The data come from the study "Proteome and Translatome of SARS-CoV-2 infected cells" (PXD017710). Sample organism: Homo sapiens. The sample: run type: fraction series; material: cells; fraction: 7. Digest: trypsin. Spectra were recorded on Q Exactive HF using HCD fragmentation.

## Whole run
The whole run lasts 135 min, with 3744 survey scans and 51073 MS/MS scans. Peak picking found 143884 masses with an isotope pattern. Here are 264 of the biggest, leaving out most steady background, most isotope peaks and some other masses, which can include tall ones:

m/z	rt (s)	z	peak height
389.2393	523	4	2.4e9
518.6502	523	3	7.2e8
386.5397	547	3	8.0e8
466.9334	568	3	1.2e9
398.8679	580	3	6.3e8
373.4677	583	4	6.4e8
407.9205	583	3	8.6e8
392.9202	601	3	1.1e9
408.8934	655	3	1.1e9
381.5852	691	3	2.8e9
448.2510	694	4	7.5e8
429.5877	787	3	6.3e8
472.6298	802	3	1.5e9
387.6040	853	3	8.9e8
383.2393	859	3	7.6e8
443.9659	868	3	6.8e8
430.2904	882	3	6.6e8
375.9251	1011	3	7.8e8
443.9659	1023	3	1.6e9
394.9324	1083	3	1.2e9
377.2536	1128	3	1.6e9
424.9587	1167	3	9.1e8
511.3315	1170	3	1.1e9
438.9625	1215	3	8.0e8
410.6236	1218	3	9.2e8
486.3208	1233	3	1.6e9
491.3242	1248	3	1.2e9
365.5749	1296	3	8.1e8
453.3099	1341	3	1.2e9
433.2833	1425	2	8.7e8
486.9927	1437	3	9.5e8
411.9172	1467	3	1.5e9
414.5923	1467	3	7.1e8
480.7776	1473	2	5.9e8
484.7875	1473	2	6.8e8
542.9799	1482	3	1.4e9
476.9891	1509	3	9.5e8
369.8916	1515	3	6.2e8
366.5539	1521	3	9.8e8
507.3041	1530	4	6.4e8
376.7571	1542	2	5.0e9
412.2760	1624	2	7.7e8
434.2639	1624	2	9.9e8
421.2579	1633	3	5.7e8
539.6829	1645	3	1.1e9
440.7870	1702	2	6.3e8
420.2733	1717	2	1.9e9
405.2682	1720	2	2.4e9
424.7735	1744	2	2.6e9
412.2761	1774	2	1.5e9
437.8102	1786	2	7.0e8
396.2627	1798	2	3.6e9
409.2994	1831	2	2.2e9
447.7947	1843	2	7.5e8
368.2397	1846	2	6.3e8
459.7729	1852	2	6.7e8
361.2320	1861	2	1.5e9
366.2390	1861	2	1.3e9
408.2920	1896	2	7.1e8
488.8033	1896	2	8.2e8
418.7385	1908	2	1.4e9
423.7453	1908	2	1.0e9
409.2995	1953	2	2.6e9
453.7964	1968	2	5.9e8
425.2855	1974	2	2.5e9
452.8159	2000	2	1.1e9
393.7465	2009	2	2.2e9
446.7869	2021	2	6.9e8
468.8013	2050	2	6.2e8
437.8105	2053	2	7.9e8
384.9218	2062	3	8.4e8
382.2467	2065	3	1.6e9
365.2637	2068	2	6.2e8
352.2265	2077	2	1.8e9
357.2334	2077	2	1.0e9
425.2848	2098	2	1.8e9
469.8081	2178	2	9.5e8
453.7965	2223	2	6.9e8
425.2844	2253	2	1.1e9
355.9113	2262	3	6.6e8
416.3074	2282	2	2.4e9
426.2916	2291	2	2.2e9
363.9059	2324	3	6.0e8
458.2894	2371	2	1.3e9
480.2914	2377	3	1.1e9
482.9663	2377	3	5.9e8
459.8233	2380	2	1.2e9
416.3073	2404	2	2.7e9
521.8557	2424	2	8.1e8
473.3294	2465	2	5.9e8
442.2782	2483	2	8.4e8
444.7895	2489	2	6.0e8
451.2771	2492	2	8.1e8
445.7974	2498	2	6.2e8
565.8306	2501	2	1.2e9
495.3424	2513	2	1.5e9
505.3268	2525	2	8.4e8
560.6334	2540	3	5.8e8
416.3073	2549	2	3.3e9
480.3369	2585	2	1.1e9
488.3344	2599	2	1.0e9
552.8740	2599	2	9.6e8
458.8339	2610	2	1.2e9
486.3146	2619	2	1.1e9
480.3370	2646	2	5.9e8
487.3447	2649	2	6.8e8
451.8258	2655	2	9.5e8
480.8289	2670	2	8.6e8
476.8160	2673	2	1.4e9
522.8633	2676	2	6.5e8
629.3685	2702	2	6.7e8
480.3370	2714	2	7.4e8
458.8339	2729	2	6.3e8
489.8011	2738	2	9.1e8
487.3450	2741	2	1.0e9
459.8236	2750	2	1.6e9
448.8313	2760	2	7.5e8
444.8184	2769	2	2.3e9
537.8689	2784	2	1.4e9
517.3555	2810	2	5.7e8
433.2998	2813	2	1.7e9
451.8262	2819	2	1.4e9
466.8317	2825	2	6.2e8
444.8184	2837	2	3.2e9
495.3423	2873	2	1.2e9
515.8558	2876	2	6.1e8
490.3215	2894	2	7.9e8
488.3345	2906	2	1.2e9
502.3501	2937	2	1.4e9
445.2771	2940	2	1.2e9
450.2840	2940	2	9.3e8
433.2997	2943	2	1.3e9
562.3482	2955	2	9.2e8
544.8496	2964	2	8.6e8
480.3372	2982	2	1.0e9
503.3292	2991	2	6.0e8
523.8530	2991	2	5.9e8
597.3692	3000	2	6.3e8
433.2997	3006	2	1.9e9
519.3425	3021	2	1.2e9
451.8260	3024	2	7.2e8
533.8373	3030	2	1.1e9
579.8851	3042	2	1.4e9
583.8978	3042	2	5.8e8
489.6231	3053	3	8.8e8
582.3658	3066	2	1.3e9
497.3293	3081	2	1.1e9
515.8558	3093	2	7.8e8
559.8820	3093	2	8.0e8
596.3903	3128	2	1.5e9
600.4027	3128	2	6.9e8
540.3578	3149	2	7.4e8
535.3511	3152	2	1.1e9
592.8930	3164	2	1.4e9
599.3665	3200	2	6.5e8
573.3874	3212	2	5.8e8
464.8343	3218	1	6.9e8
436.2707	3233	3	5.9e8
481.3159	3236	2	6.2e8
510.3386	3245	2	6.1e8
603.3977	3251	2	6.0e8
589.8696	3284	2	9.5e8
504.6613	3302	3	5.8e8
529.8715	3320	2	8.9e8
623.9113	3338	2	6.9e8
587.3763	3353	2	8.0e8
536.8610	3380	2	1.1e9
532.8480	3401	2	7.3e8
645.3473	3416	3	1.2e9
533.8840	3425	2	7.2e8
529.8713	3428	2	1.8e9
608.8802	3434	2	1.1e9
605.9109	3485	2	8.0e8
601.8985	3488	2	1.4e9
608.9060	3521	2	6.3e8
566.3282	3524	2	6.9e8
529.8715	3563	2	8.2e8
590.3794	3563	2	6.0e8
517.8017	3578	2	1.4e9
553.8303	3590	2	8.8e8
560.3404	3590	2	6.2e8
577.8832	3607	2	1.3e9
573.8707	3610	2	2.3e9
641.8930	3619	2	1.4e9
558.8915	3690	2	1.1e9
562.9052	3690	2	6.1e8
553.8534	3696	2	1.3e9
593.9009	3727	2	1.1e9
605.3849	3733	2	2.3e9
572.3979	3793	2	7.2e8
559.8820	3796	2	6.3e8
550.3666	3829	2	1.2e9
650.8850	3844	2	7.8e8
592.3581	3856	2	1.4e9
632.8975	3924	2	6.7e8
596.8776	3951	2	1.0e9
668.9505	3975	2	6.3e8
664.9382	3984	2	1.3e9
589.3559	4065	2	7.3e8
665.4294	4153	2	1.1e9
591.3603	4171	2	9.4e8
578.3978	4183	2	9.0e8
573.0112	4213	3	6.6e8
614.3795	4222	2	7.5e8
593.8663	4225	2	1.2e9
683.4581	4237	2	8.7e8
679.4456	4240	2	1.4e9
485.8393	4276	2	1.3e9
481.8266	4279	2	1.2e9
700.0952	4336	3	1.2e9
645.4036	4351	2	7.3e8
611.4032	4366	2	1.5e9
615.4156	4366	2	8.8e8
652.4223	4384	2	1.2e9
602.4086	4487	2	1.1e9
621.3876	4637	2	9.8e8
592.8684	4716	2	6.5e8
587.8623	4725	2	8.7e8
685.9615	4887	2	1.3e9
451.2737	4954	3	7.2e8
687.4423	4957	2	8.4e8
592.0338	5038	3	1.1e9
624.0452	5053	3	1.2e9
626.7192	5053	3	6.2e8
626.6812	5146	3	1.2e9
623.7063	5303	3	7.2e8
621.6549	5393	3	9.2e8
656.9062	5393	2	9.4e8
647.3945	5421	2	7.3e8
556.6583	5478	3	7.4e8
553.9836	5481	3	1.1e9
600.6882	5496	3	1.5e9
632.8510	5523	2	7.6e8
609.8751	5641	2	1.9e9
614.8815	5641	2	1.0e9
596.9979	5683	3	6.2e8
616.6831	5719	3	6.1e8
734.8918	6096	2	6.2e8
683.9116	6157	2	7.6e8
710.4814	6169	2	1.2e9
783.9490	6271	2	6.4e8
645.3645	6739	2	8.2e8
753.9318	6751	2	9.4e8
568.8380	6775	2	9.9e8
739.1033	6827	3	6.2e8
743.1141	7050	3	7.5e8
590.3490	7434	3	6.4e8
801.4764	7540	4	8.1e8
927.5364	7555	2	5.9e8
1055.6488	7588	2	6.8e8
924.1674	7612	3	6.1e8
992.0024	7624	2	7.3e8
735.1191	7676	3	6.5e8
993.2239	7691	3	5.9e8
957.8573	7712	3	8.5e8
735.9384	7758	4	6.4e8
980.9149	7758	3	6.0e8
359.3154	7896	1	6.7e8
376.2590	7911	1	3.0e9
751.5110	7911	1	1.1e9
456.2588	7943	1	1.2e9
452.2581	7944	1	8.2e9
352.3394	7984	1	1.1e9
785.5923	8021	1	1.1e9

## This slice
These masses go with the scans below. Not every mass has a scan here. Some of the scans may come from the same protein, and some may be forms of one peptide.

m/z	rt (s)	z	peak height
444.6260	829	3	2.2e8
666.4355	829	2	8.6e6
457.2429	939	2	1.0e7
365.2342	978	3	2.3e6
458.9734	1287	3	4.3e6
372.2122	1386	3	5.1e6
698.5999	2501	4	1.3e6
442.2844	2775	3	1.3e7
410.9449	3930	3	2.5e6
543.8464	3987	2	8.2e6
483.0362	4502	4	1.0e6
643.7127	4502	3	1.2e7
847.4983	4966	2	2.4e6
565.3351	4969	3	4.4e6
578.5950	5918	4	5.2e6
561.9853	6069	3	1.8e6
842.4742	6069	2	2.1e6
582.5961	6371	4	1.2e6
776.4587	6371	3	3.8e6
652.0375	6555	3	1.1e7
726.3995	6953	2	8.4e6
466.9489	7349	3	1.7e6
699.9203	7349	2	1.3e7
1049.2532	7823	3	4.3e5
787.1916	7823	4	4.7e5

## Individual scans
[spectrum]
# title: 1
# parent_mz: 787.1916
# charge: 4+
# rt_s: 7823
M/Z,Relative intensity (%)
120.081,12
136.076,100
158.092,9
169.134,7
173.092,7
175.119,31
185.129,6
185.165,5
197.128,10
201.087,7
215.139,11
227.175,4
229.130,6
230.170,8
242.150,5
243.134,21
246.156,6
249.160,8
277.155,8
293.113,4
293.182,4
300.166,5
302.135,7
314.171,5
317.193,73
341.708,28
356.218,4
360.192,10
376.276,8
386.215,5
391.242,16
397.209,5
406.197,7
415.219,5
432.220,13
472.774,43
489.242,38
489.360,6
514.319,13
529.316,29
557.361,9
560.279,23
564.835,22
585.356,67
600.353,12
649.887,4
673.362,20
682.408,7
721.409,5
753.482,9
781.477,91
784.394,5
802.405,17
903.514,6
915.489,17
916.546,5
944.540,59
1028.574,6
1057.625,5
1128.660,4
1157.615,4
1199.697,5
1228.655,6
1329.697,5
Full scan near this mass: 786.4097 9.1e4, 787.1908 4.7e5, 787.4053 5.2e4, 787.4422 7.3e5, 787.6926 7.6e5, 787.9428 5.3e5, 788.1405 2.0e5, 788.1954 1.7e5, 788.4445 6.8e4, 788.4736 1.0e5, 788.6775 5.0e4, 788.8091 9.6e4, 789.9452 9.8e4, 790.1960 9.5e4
Proposed sequence: [TMT6plex]-VGAGAPVYLAAVLEYLTAEILELAGN[Deamidated]AAR (99%)
Source protein: Histone H2AX (H2AX, P16104) (or a close relative)
What each peak is: 175.12: y1, 246.16: y2, 317.19: y3, 432.22: y4, 489.24: y5, 560.28: y6, 673.36: y7, 802.41: y8, 915.49: y9, 1028.57: y10, 1157.62: y11, 1228.66: y12, 1329.70: y13, 514.32: b4, 585.36: b5, 682.41: b6, 781.48: b7, 944.54: b8, 1057.63: b9, 1128.66: b10, 1199.70: b11, 158.09: y1-NH3, 229.13: y2-NH3, 300.17: y3-NH3, 784.39: y8-H2O, 557.36: a5, 753.48: a7, 916.55: a8, 169.13: internal-PV-CO, 173.09: internal-TA, 185.13: internal-LA, 197.13: internal-PV, 201.09: internal-AE, 215.14: internal-LT, 227.18: internal-IL, 242.15: internal-AAV, 243.13: internal-LE, 249.16: internal-YL-CO, 277.16: internal-YL, 293.11: internal-EY, 302.14: internal-TAE, 314.17: internal-AEI, 356.22: internal-EIL, 360.19: internal-PVY, 406.20: internal-LEY, 415.22: internal-LTAE, 136.08: Y immonium, 230.17: whole tag

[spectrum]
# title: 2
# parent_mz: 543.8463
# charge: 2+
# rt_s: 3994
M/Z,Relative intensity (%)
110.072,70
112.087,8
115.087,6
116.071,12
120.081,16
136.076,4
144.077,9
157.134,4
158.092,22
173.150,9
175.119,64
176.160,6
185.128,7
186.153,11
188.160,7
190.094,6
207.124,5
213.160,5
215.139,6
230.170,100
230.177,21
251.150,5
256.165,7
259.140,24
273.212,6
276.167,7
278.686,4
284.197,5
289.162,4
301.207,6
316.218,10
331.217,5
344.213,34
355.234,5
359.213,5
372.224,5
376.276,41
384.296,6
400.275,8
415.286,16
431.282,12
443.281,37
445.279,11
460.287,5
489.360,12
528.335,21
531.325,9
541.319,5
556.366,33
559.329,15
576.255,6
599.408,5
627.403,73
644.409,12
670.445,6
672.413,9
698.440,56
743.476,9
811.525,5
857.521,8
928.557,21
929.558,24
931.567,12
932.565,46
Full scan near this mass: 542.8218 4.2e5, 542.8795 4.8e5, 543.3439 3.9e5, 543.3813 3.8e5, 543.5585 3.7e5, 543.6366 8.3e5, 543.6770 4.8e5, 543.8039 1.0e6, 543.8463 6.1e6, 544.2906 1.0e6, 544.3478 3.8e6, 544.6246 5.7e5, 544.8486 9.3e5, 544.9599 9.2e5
Proposed sequence: [TMT6plex]-NVLAAITR (99%)
Source protein: Y+L amino acid transporter 2 (SLC7A6, Q92536)
What each peak is: 175.12: y1, 276.17: y2, 460.29: y4, 531.33: y5, 644.41: y6, 743.48: y7, 344.21: b1, 443.28: b2, 556.37: b3, 627.40: b4, 698.44: b5, 811.53: b6, 158.09: y1-NH3, 259.14: y2-NH3, 372.22: y3-NH3, 316.22: a1, 415.29: a2, 599.41: a4, 670.45: a5, 157.13: internal-LA-CO, 185.13: internal-LA, 213.16: internal-VL, 215.14: internal-IT, 256.17: internal-LAA, 284.20: internal-VLA, 355.23: internal-VLAA, 112.09: R-NH3 immonium, 230.17: whole tag

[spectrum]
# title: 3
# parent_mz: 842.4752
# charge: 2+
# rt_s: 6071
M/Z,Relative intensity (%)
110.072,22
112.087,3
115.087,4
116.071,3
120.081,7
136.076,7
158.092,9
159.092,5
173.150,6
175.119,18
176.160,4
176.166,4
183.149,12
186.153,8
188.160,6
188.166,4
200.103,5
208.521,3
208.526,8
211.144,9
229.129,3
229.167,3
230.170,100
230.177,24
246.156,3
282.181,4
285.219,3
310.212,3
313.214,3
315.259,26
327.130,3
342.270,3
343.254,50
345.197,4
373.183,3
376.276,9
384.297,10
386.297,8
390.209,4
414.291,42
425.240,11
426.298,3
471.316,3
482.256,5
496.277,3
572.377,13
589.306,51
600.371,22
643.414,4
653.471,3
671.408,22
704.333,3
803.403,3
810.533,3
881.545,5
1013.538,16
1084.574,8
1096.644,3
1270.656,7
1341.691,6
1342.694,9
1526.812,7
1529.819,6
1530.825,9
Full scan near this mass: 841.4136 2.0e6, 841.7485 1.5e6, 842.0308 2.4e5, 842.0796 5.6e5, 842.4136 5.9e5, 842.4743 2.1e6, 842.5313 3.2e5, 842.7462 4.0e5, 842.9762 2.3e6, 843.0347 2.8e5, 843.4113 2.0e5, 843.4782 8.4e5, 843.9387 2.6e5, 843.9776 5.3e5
Proposed sequence: [TMT6plex]-LAWAPLVDAQGSAR (99%)
Source protein: Major facilitator superfamily domain-containing protein 3 (MFSD3, Q96ES6)
What each peak is: 175.12: y1, 246.16: y2, 390.21: y4, 589.31: y6, 704.33: y7, 803.40: y8, 1013.54: y10, 1084.57: y11, 1270.66: y12, 1341.69: y13, 343.25: b1, 414.29: b2, 600.37: b3, 671.41: b4, 881.55: b6, 158.09: y1-NH3, 229.13: y2-NH3, 373.18: y4-NH3, 315.26: a1, 386.30: a2, 572.38: a3, 643.41: a4, 183.15: internal-PL-CO, 200.10: internal-AQ, 211.14: internal-PL, 282.18: internal-APL, 310.21: internal-PLV, 425.24: internal-PLVD, 496.28: internal-PLVDA, 112.09: R-NH3 immonium, 159.09: W immonium, 230.17: whole tag

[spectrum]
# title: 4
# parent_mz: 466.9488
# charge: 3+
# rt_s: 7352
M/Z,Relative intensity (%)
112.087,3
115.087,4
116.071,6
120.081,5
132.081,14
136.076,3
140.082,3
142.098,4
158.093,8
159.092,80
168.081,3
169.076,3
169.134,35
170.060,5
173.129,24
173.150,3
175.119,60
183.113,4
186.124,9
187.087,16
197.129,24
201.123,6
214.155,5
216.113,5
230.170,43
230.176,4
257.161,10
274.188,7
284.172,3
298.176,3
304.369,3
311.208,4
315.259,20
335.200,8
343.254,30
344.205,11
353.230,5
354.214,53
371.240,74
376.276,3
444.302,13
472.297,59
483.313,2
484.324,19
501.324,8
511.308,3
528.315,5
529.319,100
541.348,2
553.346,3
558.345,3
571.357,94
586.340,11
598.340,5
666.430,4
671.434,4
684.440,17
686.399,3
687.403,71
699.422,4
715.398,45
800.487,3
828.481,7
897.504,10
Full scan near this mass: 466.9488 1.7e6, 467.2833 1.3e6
Proposed sequence: [TMT6plex]-LEGWLSLPVR (99%)
Source protein: Rho-associated protein kinase 2 (ROCK2, O75116)
What each peak is: 175.12: y1, 274.19: y2, 371.24: y3, 186.12: y3^2, 484.32: y4, 571.36: y5, 684.44: y6, 343.25: b1, 472.30: b2, 529.32: b3, 715.40: b4, 828.48: b5, 158.09: y1-NH3, 257.16: y2-NH3, 353.23: y3-H2O, 354.21: y3-NH3, 553.35: y5-H2O, 666.43: y6-H2O, 511.31: b3-H2O, 897.50: b6-H2O, 315.26: a1, 444.30: a2, 501.32: a3, 687.40: a4, 800.49: a5, 169.13: internal-PV-CO, 173.13: internal-LS-CO, 183.11: internal-LS-H2O, 197.13: internal-PV, 201.12: internal-LS, 298.18: internal-SLP, 112.09: R-NH3 immonium, 159.09: W immonium, 230.17: whole tag

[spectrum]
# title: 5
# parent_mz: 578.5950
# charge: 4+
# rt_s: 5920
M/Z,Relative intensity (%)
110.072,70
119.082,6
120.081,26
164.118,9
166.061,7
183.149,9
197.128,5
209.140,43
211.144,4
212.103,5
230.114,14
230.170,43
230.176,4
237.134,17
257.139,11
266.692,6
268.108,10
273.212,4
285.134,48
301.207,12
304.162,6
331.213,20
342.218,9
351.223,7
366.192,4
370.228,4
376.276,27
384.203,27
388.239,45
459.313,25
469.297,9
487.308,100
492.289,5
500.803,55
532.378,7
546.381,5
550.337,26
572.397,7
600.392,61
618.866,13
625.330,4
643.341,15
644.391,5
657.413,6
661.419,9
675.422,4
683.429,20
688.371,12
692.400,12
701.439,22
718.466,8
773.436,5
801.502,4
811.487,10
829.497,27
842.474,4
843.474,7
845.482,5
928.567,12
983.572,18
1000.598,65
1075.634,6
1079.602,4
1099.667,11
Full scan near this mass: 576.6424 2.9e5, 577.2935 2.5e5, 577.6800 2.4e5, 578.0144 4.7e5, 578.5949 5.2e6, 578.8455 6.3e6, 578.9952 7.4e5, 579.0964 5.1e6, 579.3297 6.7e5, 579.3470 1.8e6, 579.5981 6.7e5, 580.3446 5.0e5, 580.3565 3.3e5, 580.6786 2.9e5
Proposed sequence: [TMT6plex]-ASVITQVFHVPLEERK[TMT6plex] (99%)
Source protein: Vigilin (HDLBP, Q00341)
What each peak is: 376.28: y1, 532.38: y2, 266.69: y2^2, 661.42: y3, 331.21: y3^2, 1000.60: y6, 500.80: y6^2, 1099.67: y7, 550.34: y7^2, 618.87: y8^2, 692.40: y9^2, 301.21: b1, 388.24: b2, 487.31: b3, 600.39: b4, 701.44: b5, 829.50: b6, 928.57: b7, 1075.63: b8, 644.39: y3-NH3, 773.44: y4-NH3, 983.57: y6-NH3, 492.29: y6-NH3^2, 370.23: b2-H2O, 469.30: b3-H2O, 683.43: b5-H2O, 811.49: b6-H2O, 273.21: a1, 459.31: a3, 572.40: a4, 801.50: a6, 183.15: internal-PL-CO, 197.13: internal-VP, 209.14: internal-HV-CO, 211.14: internal-PL, 212.10: internal-TQ-H2O, 230.11: internal-TQ, 237.13: internal-HV, 257.14: internal-FH-CO, 285.13: internal-FH, 384.20: internal-VFH, 625.33: internal-PLEER, 110.07: H immonium, 120.08: F immonium, 230.17: whole tag

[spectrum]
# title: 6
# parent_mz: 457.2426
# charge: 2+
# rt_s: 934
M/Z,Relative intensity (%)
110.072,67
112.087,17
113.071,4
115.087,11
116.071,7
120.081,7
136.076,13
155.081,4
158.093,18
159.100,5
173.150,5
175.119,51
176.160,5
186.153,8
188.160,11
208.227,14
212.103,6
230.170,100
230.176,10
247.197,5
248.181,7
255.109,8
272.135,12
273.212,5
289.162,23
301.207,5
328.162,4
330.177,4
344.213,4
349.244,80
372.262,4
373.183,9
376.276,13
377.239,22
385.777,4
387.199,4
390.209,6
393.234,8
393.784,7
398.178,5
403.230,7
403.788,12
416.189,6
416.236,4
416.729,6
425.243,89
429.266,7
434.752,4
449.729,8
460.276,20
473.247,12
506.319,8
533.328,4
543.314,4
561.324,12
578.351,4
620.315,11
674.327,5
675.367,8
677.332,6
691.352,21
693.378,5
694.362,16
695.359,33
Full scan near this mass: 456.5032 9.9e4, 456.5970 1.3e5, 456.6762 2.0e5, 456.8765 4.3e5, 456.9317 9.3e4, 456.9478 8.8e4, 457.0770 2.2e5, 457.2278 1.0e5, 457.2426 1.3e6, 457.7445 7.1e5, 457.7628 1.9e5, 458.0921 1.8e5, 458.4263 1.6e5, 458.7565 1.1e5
Proposed sequence: no confident match

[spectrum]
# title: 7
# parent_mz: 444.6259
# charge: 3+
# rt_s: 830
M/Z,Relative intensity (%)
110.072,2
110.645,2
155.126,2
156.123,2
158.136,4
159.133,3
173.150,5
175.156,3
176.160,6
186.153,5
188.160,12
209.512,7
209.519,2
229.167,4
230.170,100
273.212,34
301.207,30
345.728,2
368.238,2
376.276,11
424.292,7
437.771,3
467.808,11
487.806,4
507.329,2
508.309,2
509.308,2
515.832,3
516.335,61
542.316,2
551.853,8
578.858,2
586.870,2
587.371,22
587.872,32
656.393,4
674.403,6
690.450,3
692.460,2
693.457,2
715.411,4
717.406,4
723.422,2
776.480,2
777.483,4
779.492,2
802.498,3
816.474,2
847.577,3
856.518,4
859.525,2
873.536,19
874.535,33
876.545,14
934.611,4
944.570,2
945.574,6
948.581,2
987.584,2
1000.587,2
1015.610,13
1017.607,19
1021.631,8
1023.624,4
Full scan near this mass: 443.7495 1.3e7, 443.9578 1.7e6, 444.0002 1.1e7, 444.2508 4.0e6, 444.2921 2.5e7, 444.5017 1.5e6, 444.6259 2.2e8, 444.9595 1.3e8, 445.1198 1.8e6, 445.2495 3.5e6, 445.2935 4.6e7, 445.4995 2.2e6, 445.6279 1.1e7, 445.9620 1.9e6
Proposed sequence: [TMT6plex]-APSGGK[TMT6plex]K[TMT6plex] (99%)
Source protein: Histone H2AX (H2AX, P16104)
What each peak is: 376.28: y1, 847.58: y4, 424.29: y4^2, 934.61: y5, 467.81: y5^2, 516.34: y6^2, 301.21: b1, 542.32: b4, 507.33: y6-H2O^2, 273.21: a1, 656.39: internal-PSGGK[TMT6plex], 230.17: whole tag

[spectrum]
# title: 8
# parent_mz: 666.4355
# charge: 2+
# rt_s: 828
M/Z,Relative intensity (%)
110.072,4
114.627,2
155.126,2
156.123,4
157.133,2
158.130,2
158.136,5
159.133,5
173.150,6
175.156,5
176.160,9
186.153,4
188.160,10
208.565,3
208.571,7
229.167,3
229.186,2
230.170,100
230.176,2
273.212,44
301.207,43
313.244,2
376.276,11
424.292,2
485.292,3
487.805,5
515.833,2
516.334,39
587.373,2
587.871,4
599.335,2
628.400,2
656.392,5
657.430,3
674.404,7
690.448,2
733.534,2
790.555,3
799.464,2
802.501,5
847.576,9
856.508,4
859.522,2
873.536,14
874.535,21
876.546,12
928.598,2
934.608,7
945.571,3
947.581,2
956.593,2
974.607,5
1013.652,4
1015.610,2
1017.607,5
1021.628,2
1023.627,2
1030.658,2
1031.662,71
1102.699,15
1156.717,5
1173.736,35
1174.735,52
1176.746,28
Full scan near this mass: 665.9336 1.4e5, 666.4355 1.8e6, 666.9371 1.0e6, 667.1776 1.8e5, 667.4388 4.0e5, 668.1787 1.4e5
Same neutral mass as scan 7, at another charge and at about the same time. Shared peaks include that scan's b1, y1, y4, y4^2, y5 and y6^2.
Proposed sequence: [TMT6plex]-APSGGK[TMT6plex]K[TMT6plex] (99%)
Source protein: Histone H2AX (H2AX, P16104)
What each peak is: 376.28: y1, 733.53: y2, 790.56: y3, 847.58: y4, 424.29: y4^2, 934.61: y5, 1031.66: y6, 516.33: y6^2, 301.21: b1, 485.29: b3, 599.34: b5, 956.59: b6, 1013.65: y6-H2O, 273.21: a1, 928.60: a6, 657.43: parent-H2O^2, 656.39: internal-PSGGK[TMT6plex], 230.17: whole tag

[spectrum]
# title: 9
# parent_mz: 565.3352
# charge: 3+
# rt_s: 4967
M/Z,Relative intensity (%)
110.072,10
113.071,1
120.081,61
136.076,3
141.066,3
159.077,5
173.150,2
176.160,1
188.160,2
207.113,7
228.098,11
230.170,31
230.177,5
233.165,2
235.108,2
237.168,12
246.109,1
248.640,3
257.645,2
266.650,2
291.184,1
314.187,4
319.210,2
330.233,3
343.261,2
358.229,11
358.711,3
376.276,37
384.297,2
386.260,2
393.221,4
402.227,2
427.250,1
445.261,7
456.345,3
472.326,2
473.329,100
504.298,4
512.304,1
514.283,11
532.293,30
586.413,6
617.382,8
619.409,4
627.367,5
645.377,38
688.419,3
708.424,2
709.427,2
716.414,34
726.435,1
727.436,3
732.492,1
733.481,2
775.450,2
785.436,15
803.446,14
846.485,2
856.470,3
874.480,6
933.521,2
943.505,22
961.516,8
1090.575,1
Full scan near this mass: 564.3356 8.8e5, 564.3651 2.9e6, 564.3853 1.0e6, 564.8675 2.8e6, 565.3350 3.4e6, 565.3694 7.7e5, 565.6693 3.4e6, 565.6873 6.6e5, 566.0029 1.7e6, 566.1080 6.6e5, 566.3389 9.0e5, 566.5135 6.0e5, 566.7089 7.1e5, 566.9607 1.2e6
Proposed sequence: [TMT6plex]-QSSLASASFLPK[TMT6plex] (99%)
Source protein: WD repeat domain phosphoinositide-interacting protein 3 (WDR45B, Q5MNZ6)
What each peak is: 376.28: y1, 473.33: y2, 237.17: y2^2, 586.41: y3, 733.48: y4, 358.23: b1, 445.26: b2, 532.29: b3, 645.38: b4, 716.41: b5, 803.45: b6, 874.48: b7, 961.52: b8, 427.25: b2-H2O, 514.28: b3-H2O, 627.37: b4-H2O, 785.44: b6-H2O, 856.47: b7-H2O, 943.51: b8-H2O, 1090.58: b9-H2O, 330.23: a1, 504.30: a3, 617.38: a4, 688.42: a5, 775.45: a6, 846.49: a7, 933.52: a8, 141.07: internal-AS-H2O, 159.08: internal-AS, 207.11: internal-SF-CO, 228.10: internal-SAS-H2O, 235.11: internal-SF, 246.11: internal-SAS, 120.08: F immonium, 230.17: whole tag

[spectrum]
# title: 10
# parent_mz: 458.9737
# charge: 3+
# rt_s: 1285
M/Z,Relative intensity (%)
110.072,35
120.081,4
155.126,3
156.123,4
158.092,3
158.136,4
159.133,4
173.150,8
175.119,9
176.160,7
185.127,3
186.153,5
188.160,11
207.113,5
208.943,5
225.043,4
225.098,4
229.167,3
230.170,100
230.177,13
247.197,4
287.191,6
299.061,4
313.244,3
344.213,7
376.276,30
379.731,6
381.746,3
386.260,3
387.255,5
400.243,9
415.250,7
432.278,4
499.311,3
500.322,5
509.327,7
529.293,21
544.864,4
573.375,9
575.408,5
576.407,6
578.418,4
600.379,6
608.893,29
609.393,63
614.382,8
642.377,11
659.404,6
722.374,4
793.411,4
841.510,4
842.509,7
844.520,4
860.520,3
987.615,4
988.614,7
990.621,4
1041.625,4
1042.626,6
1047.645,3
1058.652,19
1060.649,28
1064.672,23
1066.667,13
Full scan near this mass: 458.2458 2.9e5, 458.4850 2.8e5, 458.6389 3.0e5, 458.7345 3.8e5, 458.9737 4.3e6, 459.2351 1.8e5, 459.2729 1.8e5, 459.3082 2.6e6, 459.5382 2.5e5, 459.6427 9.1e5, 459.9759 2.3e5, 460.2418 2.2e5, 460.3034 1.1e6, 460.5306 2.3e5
Proposed sequence: [TMT6plex]-GGANIK[TMT6plex]K[TMT6plex] (90%)
Source protein: Vigilin (HDLBP, Q00341)
What each peak is: 376.28: y1, 544.86: y6^2, 287.19: b1, 344.21: b2, 415.25: b3, 529.29: b4, 642.38: b5, 500.32: b6^2, 387.26: a3, 614.38: a5, 230.17: whole tag

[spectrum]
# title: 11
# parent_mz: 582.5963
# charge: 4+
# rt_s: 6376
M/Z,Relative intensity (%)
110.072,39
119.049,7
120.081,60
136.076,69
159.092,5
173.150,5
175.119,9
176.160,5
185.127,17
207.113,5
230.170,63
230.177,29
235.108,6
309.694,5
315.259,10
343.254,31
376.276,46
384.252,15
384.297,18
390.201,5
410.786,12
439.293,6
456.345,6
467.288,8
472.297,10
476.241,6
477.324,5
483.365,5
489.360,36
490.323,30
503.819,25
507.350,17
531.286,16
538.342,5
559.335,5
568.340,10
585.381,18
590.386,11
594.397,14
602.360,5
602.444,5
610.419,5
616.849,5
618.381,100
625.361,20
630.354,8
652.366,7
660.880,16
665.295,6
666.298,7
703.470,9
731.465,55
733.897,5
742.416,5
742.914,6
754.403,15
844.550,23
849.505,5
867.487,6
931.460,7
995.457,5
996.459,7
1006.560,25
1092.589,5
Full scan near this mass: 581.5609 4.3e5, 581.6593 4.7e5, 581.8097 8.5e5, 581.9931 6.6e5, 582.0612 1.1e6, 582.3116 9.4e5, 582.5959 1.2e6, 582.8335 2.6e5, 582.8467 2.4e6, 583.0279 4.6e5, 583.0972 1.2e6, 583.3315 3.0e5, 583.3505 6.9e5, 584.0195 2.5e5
Proposed sequence: [TMT6plex]-IFQILYANEGESK[TMT6plex]K[TMT6plex] (99%)
Source protein: Rho-associated protein kinase 2 (ROCK2, O75116)
What each peak is: 376.28: y1, 410.79: y3^2, 503.82: y5^2, 568.34: y6^2, 625.36: y7^2, 660.88: y8^2, 742.42: y9^2, 343.25: b1, 490.32: b2, 618.38: b3, 731.47: b4, 844.55: b5, 559.34: y6-H2O^2, 616.85: y7-NH3^2, 652.37: y8-NH3^2, 733.90: y9-NH3^2, 315.26: a1, 590.39: a3, 703.47: a4, 207.11: internal-YA-CO, 235.11: internal-YA, 120.08: F immonium, 136.08: Y immonium, 230.17: whole tag, 742.91: y9^2 iso1

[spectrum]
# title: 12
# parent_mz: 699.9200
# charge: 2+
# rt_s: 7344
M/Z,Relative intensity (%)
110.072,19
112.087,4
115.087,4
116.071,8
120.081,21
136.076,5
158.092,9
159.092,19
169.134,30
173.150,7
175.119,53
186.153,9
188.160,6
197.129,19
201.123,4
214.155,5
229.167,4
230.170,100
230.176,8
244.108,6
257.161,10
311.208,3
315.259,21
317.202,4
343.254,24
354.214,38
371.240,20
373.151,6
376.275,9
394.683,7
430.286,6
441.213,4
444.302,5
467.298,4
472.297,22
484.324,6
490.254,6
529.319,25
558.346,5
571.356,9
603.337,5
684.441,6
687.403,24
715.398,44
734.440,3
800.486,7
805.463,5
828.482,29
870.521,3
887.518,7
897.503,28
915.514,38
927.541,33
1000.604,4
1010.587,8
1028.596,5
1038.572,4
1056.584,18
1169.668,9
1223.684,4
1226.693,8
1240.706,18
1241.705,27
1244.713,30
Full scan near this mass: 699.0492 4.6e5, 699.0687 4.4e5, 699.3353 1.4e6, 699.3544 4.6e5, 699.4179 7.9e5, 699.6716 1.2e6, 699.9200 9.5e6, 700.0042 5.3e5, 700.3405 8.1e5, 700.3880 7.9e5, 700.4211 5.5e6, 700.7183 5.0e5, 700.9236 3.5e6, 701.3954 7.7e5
Same neutral mass as scan 4, at another charge and at about the same time. Shared peaks include that scan's b3, b4, b5, y1, y3, y4, y5 and y6.
Proposed sequence: [TMT6plex]-LEGWLSLPVR (99%)
Source protein: Rho-associated protein kinase 2 (ROCK2, O75116)
What each peak is: 175.12: y1, 371.24: y3, 484.32: y4, 571.36: y5, 684.44: y6, 870.52: y7, 927.54: y8, 1056.58: y9, 343.25: b1, 472.30: b2, 529.32: b3, 715.40: b4, 828.48: b5, 915.51: b6, 1028.60: b7, 158.09: y1-NH3, 257.16: y2-NH3, 354.21: y3-NH3, 467.30: y4-NH3, 1038.57: y9-H2O, 897.50: b6-H2O, 1010.59: b7-H2O, 315.26: a1, 444.30: a2, 687.40: a4, 800.49: a5, 887.52: a6, 1000.60: a7, 169.13: internal-PV-CO, 197.13: internal-PV, 201.12: internal-LS, 244.11: internal-GW, 373.15: internal-EGW, 112.09: R-NH3 immonium, 159.09: W immonium, 230.17: whole tag

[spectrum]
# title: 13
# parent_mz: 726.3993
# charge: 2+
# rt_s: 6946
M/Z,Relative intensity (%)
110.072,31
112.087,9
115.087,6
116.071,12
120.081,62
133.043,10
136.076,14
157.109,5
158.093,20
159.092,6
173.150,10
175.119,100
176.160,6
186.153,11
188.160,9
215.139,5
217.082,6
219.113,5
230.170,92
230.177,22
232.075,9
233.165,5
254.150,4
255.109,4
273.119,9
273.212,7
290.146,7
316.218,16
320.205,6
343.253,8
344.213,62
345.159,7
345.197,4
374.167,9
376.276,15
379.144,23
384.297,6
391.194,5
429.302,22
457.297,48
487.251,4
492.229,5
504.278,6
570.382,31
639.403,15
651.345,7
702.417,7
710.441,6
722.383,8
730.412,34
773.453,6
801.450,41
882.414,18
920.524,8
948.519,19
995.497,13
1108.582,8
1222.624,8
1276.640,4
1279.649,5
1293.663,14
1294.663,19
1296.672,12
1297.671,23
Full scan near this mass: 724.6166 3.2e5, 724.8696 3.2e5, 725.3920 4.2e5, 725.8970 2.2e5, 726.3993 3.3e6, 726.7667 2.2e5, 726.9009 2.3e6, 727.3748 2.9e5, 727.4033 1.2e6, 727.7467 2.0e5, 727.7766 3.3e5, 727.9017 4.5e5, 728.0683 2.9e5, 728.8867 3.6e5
Proposed sequence: [TMT6plex]-NLIC[Carbamidomethyl]AFLTDR (99%)
Source protein: Rho-associated protein kinase 2 (ROCK2, O75116) (or a close relative)
What each peak is: 175.12: y1, 290.15: y2, 391.19: y3, 504.28: y4, 651.35: y5, 722.38: y6, 882.41: y7, 995.50: y8, 1108.58: y9, 344.21: b1, 457.30: b2, 570.38: b3, 730.41: b4, 801.45: b5, 948.52: b6, 157.11: y1-H2O, 158.09: y1-NH3, 273.12: y2-NH3, 374.17: y3-NH3, 487.25: y4-NH3, 316.22: a1, 429.30: a2, 702.42: a4, 773.45: a5, 920.52: a6, 215.14: internal-LT, 217.08: internal-TD, 219.11: internal-AF, 232.08: internal-C[Carbamidomethyl]A, 345.16: internal-IC[Carbamidomethyl]A, 379.14: internal-C[Carbamidomethyl]AF, 492.23: internal-IC[Carbamidomethyl]AF, 112.09: R-NH3 immonium, 120.08: F immonium, 133.04: C(cam) immonium, 230.17: whole tag

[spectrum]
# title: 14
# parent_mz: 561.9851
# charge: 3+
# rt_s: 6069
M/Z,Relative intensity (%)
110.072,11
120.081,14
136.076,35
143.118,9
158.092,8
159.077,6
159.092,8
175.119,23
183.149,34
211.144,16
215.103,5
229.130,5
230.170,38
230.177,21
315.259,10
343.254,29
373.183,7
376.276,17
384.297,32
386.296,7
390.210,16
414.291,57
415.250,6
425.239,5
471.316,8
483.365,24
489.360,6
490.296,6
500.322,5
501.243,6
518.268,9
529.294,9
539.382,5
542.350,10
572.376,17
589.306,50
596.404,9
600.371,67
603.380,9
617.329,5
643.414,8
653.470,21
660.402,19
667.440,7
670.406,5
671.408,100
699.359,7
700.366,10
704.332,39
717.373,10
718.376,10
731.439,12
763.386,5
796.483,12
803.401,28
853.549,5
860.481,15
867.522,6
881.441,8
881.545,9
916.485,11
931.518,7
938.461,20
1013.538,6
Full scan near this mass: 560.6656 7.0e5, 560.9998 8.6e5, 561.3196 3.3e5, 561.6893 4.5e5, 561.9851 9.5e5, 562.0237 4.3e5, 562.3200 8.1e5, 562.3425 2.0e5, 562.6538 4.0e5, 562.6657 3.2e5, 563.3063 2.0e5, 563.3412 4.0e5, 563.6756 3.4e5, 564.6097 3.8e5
The same neutral mass as scan 3, at another charge and at about the same time. Recurring here: that scan's b4, b6, y1, y4, y6, y7, y8 and y10.
Proposed sequence: [TMT6plex]-LAWAPLVDAQGSAR (99%)
Source protein: Major facilitator superfamily domain-containing protein 3 (MFSD3, Q96ES6)
What each peak is: 175.12: y1, 390.21: y4, 518.27: y5, 589.31: y6, 704.33: y7, 803.40: y8, 916.49: y9, 1013.54: y10, 343.25: b1, 414.29: b2, 600.37: b3, 671.41: b4, 881.55: b6, 158.09: y1-NH3, 229.13: y2-NH3, 373.18: y4-NH3, 501.24: y5-NH3, 315.26: a1, 386.30: a2, 572.38: a3, 643.41: a4, 853.55: a6, 159.08: internal-SA, 183.15: internal-PL-CO, 211.14: internal-PL, 215.10: internal-VD, 425.24: internal-PLVD, 159.09: W immonium, 230.17: whole tag

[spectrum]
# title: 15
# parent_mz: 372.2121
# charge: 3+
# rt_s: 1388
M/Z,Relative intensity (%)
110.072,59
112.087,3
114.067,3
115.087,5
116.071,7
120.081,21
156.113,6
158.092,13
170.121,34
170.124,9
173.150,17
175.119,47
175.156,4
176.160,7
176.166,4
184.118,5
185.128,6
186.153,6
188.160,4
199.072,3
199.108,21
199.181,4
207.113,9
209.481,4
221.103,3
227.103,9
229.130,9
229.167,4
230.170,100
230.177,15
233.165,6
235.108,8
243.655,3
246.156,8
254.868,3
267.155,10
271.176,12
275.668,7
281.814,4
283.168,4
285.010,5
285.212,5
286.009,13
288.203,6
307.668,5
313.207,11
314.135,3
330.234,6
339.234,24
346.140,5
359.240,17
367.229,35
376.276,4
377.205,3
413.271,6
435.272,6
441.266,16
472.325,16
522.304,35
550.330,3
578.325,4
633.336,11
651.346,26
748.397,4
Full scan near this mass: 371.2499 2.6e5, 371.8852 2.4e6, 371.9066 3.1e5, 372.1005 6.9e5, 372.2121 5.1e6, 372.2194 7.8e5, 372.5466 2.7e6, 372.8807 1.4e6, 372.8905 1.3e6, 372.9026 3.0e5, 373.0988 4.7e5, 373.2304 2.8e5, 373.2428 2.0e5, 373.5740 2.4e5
Proposed sequence: [TMT6plex]-HPESFIR (99%)
Source protein: ATPase family gene 2 protein homolog A (AFG2A, Q8NB90)
What each peak is: 175.12: y1, 288.20: y2, 435.27: y3, 522.30: y4, 651.35: y5, 748.40: y6, 367.23: b1, 184.12: b1^2, 158.09: y1-NH3, 271.18: y2-NH3, 633.34: y5-H2O, 339.23: a1, 314.14: internal-PES, 110.07: H immonium, 112.09: R-NH3 immonium, 120.08: F immonium, 230.17: whole tag

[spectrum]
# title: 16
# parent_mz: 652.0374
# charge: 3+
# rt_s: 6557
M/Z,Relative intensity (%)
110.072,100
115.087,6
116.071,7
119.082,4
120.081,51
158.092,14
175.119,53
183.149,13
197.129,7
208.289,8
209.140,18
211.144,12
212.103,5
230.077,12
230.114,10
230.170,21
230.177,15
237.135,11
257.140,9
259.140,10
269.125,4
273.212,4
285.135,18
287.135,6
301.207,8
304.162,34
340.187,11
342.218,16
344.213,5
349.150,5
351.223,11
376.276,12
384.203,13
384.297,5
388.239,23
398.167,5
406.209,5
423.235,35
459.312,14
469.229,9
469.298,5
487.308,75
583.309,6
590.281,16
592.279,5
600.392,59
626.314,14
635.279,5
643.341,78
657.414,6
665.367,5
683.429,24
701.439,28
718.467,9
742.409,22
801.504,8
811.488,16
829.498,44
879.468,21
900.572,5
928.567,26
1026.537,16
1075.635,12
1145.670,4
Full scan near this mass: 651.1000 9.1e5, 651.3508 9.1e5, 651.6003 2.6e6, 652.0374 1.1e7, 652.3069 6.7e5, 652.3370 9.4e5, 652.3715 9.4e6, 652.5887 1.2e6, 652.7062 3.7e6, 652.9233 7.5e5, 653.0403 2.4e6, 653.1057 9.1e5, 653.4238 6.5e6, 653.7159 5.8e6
Relative to scan 5, this peptide measures about 357.26 Da lighter. The peaks in common include that scan's b1, b2, b3, b4, b5, b6, b7 and b8. Shifted by that mass: that scan's y2 to 175.12 (y1 here), y3 to 304.16 (y2 here), y6 to 643.34 (y5 here), y7 to 742.41 (y6 here).
Proposed sequence: [TMT6plex]-ASVITQVFHVPLEER (99%)
Source protein: Vigilin (HDLBP, Q00341)
What each peak is: 175.12: y1, 304.16: y2, 643.34: y5, 742.41: y6, 879.47: y7, 1026.54: y8, 301.21: b1, 388.24: b2, 487.31: b3, 600.39: b4, 701.44: b5, 829.50: b6, 928.57: b7, 1075.64: b8, 158.09: y1-NH3, 287.14: y2-NH3, 626.31: y5-NH3, 469.30: b3-H2O, 683.43: b5-H2O, 811.49: b6-H2O, 273.21: a1, 459.31: a3, 801.50: a6, 900.57: a7, 183.15: internal-PL-CO, 197.13: internal-VP, 209.14: internal-HV-CO, 211.14: internal-PL, 212.10: internal-TQ-H2O, 230.11: internal-TQ, 237.14: internal-HV, 257.14: internal-FH-CO, 285.14: internal-FH, 340.19: internal-PLE, 384.20: internal-VFH, 469.23: internal-PLEE, 110.07: H immonium, 120.08: F immonium, 230.17: whole tag

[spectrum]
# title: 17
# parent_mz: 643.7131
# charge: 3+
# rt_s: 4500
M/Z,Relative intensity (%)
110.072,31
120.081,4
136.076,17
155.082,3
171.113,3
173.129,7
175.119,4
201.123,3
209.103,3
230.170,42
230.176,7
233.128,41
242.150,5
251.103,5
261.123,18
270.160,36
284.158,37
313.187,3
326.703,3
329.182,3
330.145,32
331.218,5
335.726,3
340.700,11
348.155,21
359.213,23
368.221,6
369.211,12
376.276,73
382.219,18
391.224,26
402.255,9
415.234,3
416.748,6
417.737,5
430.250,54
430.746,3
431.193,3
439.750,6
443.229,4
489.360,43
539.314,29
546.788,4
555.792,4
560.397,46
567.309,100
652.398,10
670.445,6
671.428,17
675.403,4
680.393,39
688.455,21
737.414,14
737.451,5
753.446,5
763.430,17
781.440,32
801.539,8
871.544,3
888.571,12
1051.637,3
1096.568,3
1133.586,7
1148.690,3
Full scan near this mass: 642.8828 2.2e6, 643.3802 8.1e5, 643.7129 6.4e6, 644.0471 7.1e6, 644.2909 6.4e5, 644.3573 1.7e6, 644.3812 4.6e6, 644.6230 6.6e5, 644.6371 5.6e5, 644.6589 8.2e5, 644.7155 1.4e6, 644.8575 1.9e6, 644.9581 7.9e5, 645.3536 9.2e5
Proposed sequence: [TMT6plex]-EAHLTPYSLQAIK[TMT6plex] (99%)
Source protein: Replication factor C subunit 1 (RFC1, P35251)
What each peak is: 376.28: y1, 489.36: y2, 560.40: y3, 688.46: y4, 801.54: y5, 888.57: y6, 1051.64: y7, 1148.69: y8, 359.21: b1, 430.25: b2, 567.31: b3, 284.16: b3^2, 680.39: b4, 340.70: b4^2, 781.44: b5, 391.22: b5^2, 439.75: b6^2, 670.45: y4-H2O, 671.43: y4-NH3, 871.54: y6-NH3, 763.43: b5-H2O, 382.22: b5-H2O^2, 430.75: b6-H2O^2, 555.79: b8-H2O^2, 331.22: a1, 402.26: a2, 539.31: a3, 652.40: a4, 753.45: a5, 173.13: internal-SL-CO, 201.12: internal-SL, 209.10: internal-AH, 233.13: internal-PY-CO, 242.15: internal-LQ, 251.10: internal-YS, 261.12: internal-PY, 313.19: internal-LQA, 329.18: internal-SLQ, 330.15: internal-PYS-H2O, 348.16: internal-PYS, 110.07: H immonium, 136.08: Y immonium, 230.17: whole tag

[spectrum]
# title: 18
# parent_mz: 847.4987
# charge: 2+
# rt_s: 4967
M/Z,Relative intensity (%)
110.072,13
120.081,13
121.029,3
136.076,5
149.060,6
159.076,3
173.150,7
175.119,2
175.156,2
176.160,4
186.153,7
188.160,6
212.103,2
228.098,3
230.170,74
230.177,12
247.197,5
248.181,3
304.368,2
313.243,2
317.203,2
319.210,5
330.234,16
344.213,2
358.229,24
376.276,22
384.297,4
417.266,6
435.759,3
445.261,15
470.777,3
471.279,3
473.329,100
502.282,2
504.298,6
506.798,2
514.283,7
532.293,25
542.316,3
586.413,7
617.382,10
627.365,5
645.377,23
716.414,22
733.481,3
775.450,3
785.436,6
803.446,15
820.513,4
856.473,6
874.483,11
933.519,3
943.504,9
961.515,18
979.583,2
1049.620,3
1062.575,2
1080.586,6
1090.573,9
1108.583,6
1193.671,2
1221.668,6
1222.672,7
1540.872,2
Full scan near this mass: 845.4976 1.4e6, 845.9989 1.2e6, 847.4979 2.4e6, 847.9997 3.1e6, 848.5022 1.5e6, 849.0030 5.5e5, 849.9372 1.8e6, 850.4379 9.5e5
Same neutral mass as scan 9, in a different charge state and at about the same time. Recurring here: scan 9's b5, b6, b7, b8, y1, y2, y3 and y4.
Proposed sequence: [TMT6plex]-QSSLASASFLPK[TMT6plex] (99%)
Source protein: WD repeat domain phosphoinositide-interacting protein 3 (WDR45B, Q5MNZ6)
What each peak is: 376.28: y1, 473.33: y2, 586.41: y3, 733.48: y4, 820.51: y5, 1049.62: y8, 358.23: b1, 445.26: b2, 532.29: b3, 645.38: b4, 716.41: b5, 803.45: b6, 874.48: b7, 961.52: b8, 1108.58: b9, 1221.67: b10, 514.28: b3-H2O, 627.37: b4-H2O, 785.44: b6-H2O, 856.47: b7-H2O, 943.50: b8-H2O, 1090.57: b9-H2O, 330.23: a1, 417.27: a2, 504.30: a3, 617.38: a4, 775.45: a6, 933.52: a8, 1080.59: a9, 1193.67: a10, 159.08: internal-AS, 120.08: F immonium, 230.17: whole tag, 1222.67: b10 iso1

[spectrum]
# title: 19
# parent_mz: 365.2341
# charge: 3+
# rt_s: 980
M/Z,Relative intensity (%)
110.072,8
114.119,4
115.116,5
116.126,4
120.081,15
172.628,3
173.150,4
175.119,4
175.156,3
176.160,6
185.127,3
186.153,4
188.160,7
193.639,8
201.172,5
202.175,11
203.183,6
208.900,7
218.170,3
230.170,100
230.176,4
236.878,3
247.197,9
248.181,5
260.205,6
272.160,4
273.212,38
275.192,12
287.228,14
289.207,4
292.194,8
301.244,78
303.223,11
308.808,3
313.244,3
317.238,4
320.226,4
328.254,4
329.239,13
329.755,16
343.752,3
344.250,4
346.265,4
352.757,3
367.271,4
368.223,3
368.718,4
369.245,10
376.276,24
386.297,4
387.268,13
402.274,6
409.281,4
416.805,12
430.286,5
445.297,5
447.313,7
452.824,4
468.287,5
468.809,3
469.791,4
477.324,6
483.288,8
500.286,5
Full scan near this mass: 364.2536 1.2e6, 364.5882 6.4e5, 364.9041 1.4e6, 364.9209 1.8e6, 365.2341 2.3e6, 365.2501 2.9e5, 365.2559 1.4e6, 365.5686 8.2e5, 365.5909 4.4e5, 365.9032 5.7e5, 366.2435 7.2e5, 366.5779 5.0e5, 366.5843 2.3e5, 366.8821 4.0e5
Proposed sequence: unidentified

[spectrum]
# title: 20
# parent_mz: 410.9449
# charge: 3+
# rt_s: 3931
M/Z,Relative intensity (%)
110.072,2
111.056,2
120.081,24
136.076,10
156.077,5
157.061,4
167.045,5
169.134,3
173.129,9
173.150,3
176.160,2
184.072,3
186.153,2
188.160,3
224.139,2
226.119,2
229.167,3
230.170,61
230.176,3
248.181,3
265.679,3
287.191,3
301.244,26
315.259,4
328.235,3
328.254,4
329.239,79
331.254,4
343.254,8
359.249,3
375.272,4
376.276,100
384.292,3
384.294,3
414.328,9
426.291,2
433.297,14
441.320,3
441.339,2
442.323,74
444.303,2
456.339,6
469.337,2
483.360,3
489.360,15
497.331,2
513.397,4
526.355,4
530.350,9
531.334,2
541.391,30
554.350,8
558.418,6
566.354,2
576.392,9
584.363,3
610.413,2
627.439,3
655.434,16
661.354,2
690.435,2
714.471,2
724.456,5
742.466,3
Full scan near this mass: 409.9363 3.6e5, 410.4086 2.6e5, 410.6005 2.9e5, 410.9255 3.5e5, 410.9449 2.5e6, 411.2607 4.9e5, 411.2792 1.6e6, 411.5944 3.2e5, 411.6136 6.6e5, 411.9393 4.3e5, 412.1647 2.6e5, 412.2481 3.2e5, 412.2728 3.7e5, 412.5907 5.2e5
Proposed sequence: [TMT6plex]-VIVNSLK[TMT6plex] (98%)
Source protein: Acid ceramidase (ASAH1, Q13510)
What each peak is: 376.28: y1, 489.36: y2, 576.39: y3, 690.44: y4, 329.24: b1, 442.32: b2, 541.39: b3, 655.43: b4, 742.47: b5, 359.25: y1-NH3, 724.46: b5-H2O, 301.24: a1, 414.33: a2, 513.40: a3, 627.44: a4, 714.47: a5, 230.17: whole tag

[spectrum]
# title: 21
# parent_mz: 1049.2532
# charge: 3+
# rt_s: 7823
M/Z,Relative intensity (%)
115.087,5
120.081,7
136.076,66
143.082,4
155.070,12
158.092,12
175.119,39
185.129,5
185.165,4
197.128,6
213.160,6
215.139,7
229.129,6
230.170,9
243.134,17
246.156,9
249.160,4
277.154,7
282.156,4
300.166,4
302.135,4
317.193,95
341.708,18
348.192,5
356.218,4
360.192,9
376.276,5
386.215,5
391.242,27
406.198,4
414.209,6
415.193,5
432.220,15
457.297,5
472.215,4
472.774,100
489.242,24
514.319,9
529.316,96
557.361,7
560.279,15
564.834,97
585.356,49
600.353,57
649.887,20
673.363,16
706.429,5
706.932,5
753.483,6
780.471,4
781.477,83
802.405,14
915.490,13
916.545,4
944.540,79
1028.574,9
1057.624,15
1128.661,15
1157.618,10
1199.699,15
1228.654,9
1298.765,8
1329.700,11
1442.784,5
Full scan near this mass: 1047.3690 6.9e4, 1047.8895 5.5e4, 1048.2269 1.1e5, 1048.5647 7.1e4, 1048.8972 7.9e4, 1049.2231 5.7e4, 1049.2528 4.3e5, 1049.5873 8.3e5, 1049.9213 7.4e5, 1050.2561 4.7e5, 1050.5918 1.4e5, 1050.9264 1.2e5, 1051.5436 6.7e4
The same neutral mass as scan 1, at another charge and at about the same time. Shared peaks include that scan's y6, y7, y8, y9, y10, y11, y12 and y13.
Proposed sequence: [TMT6plex]-VGAGAPVYLAAVLEYLTAEILELAGN[Deamidated]AAR (99%)
Source protein: Histone H2AX (H2AX, P16104) (or a close relative)
What each peak is: 175.12: y1, 246.16: y2, 317.19: y3, 432.22: y4, 489.24: y5, 560.28: y6, 673.36: y7, 802.41: y8, 915.49: y9, 1028.57: y10, 1157.62: y11, 1228.65: y12, 1329.70: y13, 1442.78: y14, 457.30: b3, 514.32: b4, 585.36: b5, 781.48: b7, 944.54: b8, 1057.62: b9, 1128.66: b10, 1199.70: b11, 1298.77: b12, 158.09: y1-NH3, 229.13: y2-NH3, 300.17: y3-NH3, 414.21: y4-H2O, 415.19: y4-NH3, 472.22: y5-NH3, 557.36: a5, 753.48: a7, 916.55: a8, 115.09: internal-AA-CO, 143.08: internal-AA, 185.13: internal-LA, 185.17: internal-VL-CO, 197.13: internal-PV, 213.16: internal-VL, 215.14: internal-LT, 243.13: internal-LE, 249.16: internal-YL-CO, 277.15: internal-YL, 302.14: internal-TAE, 348.19: internal-YLA, 356.22: internal-EIL, 360.19: internal-PVY, 406.20: internal-LEY, 136.08: Y immonium, 230.17: whole tag

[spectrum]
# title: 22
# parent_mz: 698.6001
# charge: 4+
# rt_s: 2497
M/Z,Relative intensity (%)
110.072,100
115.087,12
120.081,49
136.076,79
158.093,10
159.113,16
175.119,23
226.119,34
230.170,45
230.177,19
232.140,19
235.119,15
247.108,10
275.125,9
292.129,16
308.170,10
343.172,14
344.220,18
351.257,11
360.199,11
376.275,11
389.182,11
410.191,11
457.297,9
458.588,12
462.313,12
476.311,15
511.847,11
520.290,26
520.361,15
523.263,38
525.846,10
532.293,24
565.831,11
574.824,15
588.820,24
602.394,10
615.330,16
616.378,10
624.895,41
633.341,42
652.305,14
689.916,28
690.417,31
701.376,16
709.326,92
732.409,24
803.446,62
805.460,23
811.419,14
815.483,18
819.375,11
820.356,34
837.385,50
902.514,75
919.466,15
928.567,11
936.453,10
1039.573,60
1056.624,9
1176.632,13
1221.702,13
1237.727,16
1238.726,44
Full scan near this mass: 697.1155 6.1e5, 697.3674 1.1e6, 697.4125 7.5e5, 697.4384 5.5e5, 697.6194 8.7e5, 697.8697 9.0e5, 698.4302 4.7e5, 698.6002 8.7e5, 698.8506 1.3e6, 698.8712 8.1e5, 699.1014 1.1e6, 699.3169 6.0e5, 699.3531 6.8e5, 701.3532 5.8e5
Proposed sequence: [TMT6plex]-SSQTVAVHHPQYGFSVQGEYQGR (99%)
Source protein: Nectin-3 (NECTIN3, Q9NQS3)
What each peak is: 175.12: y1, 232.14: y2, 360.20: y3, 523.26: y4, 652.31: y5, 709.33: y6, 837.39: y7, 936.45: y8, 532.29: b3, 633.34: b4, 732.41: b5, 803.45: b6, 902.51: b7, 1039.57: b8, 520.29: b8^2, 1176.63: b9, 588.82: b9^2, 701.38: b11^2, 811.42: b13^2, 158.09: y1-NH3, 343.17: y3-NH3, 819.38: y7-H2O, 820.36: y7-NH3, 410.19: y7-H2O^2, 615.33: b4-H2O, 919.47: b15-H2O^2, 226.12: internal-PQ, 235.12: internal-HP, 275.13: internal-HH, 292.13: internal-QY, 308.17: internal-AVH, 389.18: internal-PQY, 110.07: H immonium, 120.08: F immonium, 136.08: Y immonium, 230.17: whole tag

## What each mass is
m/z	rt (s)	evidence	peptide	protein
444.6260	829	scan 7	[TMT6plex]-APSGGK[TMT6plex]K[TMT6plex]	H2AX
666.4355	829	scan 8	[TMT6plex]-APSGGK[TMT6plex]K[TMT6plex]	H2AX
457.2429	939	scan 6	no label	-
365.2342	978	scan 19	no label	-
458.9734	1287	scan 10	[TMT6plex]-GGANIK[TMT6plex]K[TMT6plex]	HDLBP
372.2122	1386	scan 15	[TMT6plex]-HPESFIR	AFG2A
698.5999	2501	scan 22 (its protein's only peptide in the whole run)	[TMT6plex]-SSQTVAVHHPQYGFSVQGEYQGR	NECTIN3 (rests on one peptide)
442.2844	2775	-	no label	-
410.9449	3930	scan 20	[TMT6plex]-VIVNSLK[TMT6plex]	ASAH1
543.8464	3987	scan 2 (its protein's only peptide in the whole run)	[TMT6plex]-NVLAAITR	SLC7A6 (rests on one peptide)
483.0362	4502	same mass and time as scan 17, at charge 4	[TMT6plex]-EAHLTPYSLQAIK[TMT6plex]	RFC1
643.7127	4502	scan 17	[TMT6plex]-EAHLTPYSLQAIK[TMT6plex]	RFC1
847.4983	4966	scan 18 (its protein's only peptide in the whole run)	[TMT6plex]-QSSLASASFLPK[TMT6plex]	WDR45B (rests on one peptide)
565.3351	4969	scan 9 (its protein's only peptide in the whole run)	[TMT6plex]-QSSLASASFLPK[TMT6plex]	WDR45B (rests on one peptide)
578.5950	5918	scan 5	[TMT6plex]-ASVITQVFHVPLEERK[TMT6plex]	HDLBP
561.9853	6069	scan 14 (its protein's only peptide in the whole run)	[TMT6plex]-LAWAPLVDAQGSAR	MFSD3 (rests on one peptide)
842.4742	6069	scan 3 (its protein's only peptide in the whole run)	[TMT6plex]-LAWAPLVDAQGSAR	MFSD3 (rests on one peptide)
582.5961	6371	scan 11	[TMT6plex]-IFQILYANEGESK[TMT6plex]K[TMT6plex]	ROCK2
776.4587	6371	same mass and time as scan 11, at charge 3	[TMT6plex]-IFQILYANEGESK[TMT6plex]K[TMT6plex]	ROCK2
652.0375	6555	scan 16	[TMT6plex]-ASVITQVFHVPLEER	HDLBP
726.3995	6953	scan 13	[TMT6plex]-NLIC[Carbamidomethyl]AFLTDR	ROCK2 (or a close relative)
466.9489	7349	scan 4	[TMT6plex]-LEGWLSLPVR	ROCK2
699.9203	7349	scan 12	[TMT6plex]-LEGWLSLPVR	ROCK2
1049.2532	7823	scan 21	[TMT6plex]-VGAGAPVYLAAVLEYLTAEILELAGN[Deamidated]AAR	H2AX (or a close relative)
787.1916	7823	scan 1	[TMT6plex]-VGAGAPVYLAAVLEYLTAEILELAGN[Deamidated]AAR	H2AX (or a close relative)

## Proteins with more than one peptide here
- Scans 1, 7, 8 and 21: 2 peptides of Histone H2AX (H2AX, P16104). These scans cover residues 44-72 and 129-135 of its 143 residues. 1 of the peptides could also come from a close relative.
- Scans 4, 11, 12 and 13: 3 peptides of Rho-associated protein kinase 2 (ROCK2, O75116). These scans cover residues 327-336, 1153-1162 and 1227-1240 of its 1388 residues. 1 of the peptides could also come from a close relative.
- Scans 5, 10 and 16: 3 peptides of Vigilin (HDLBP, Q00341). These scans cover residues 73-88 and 600-606 of its 1268 residues.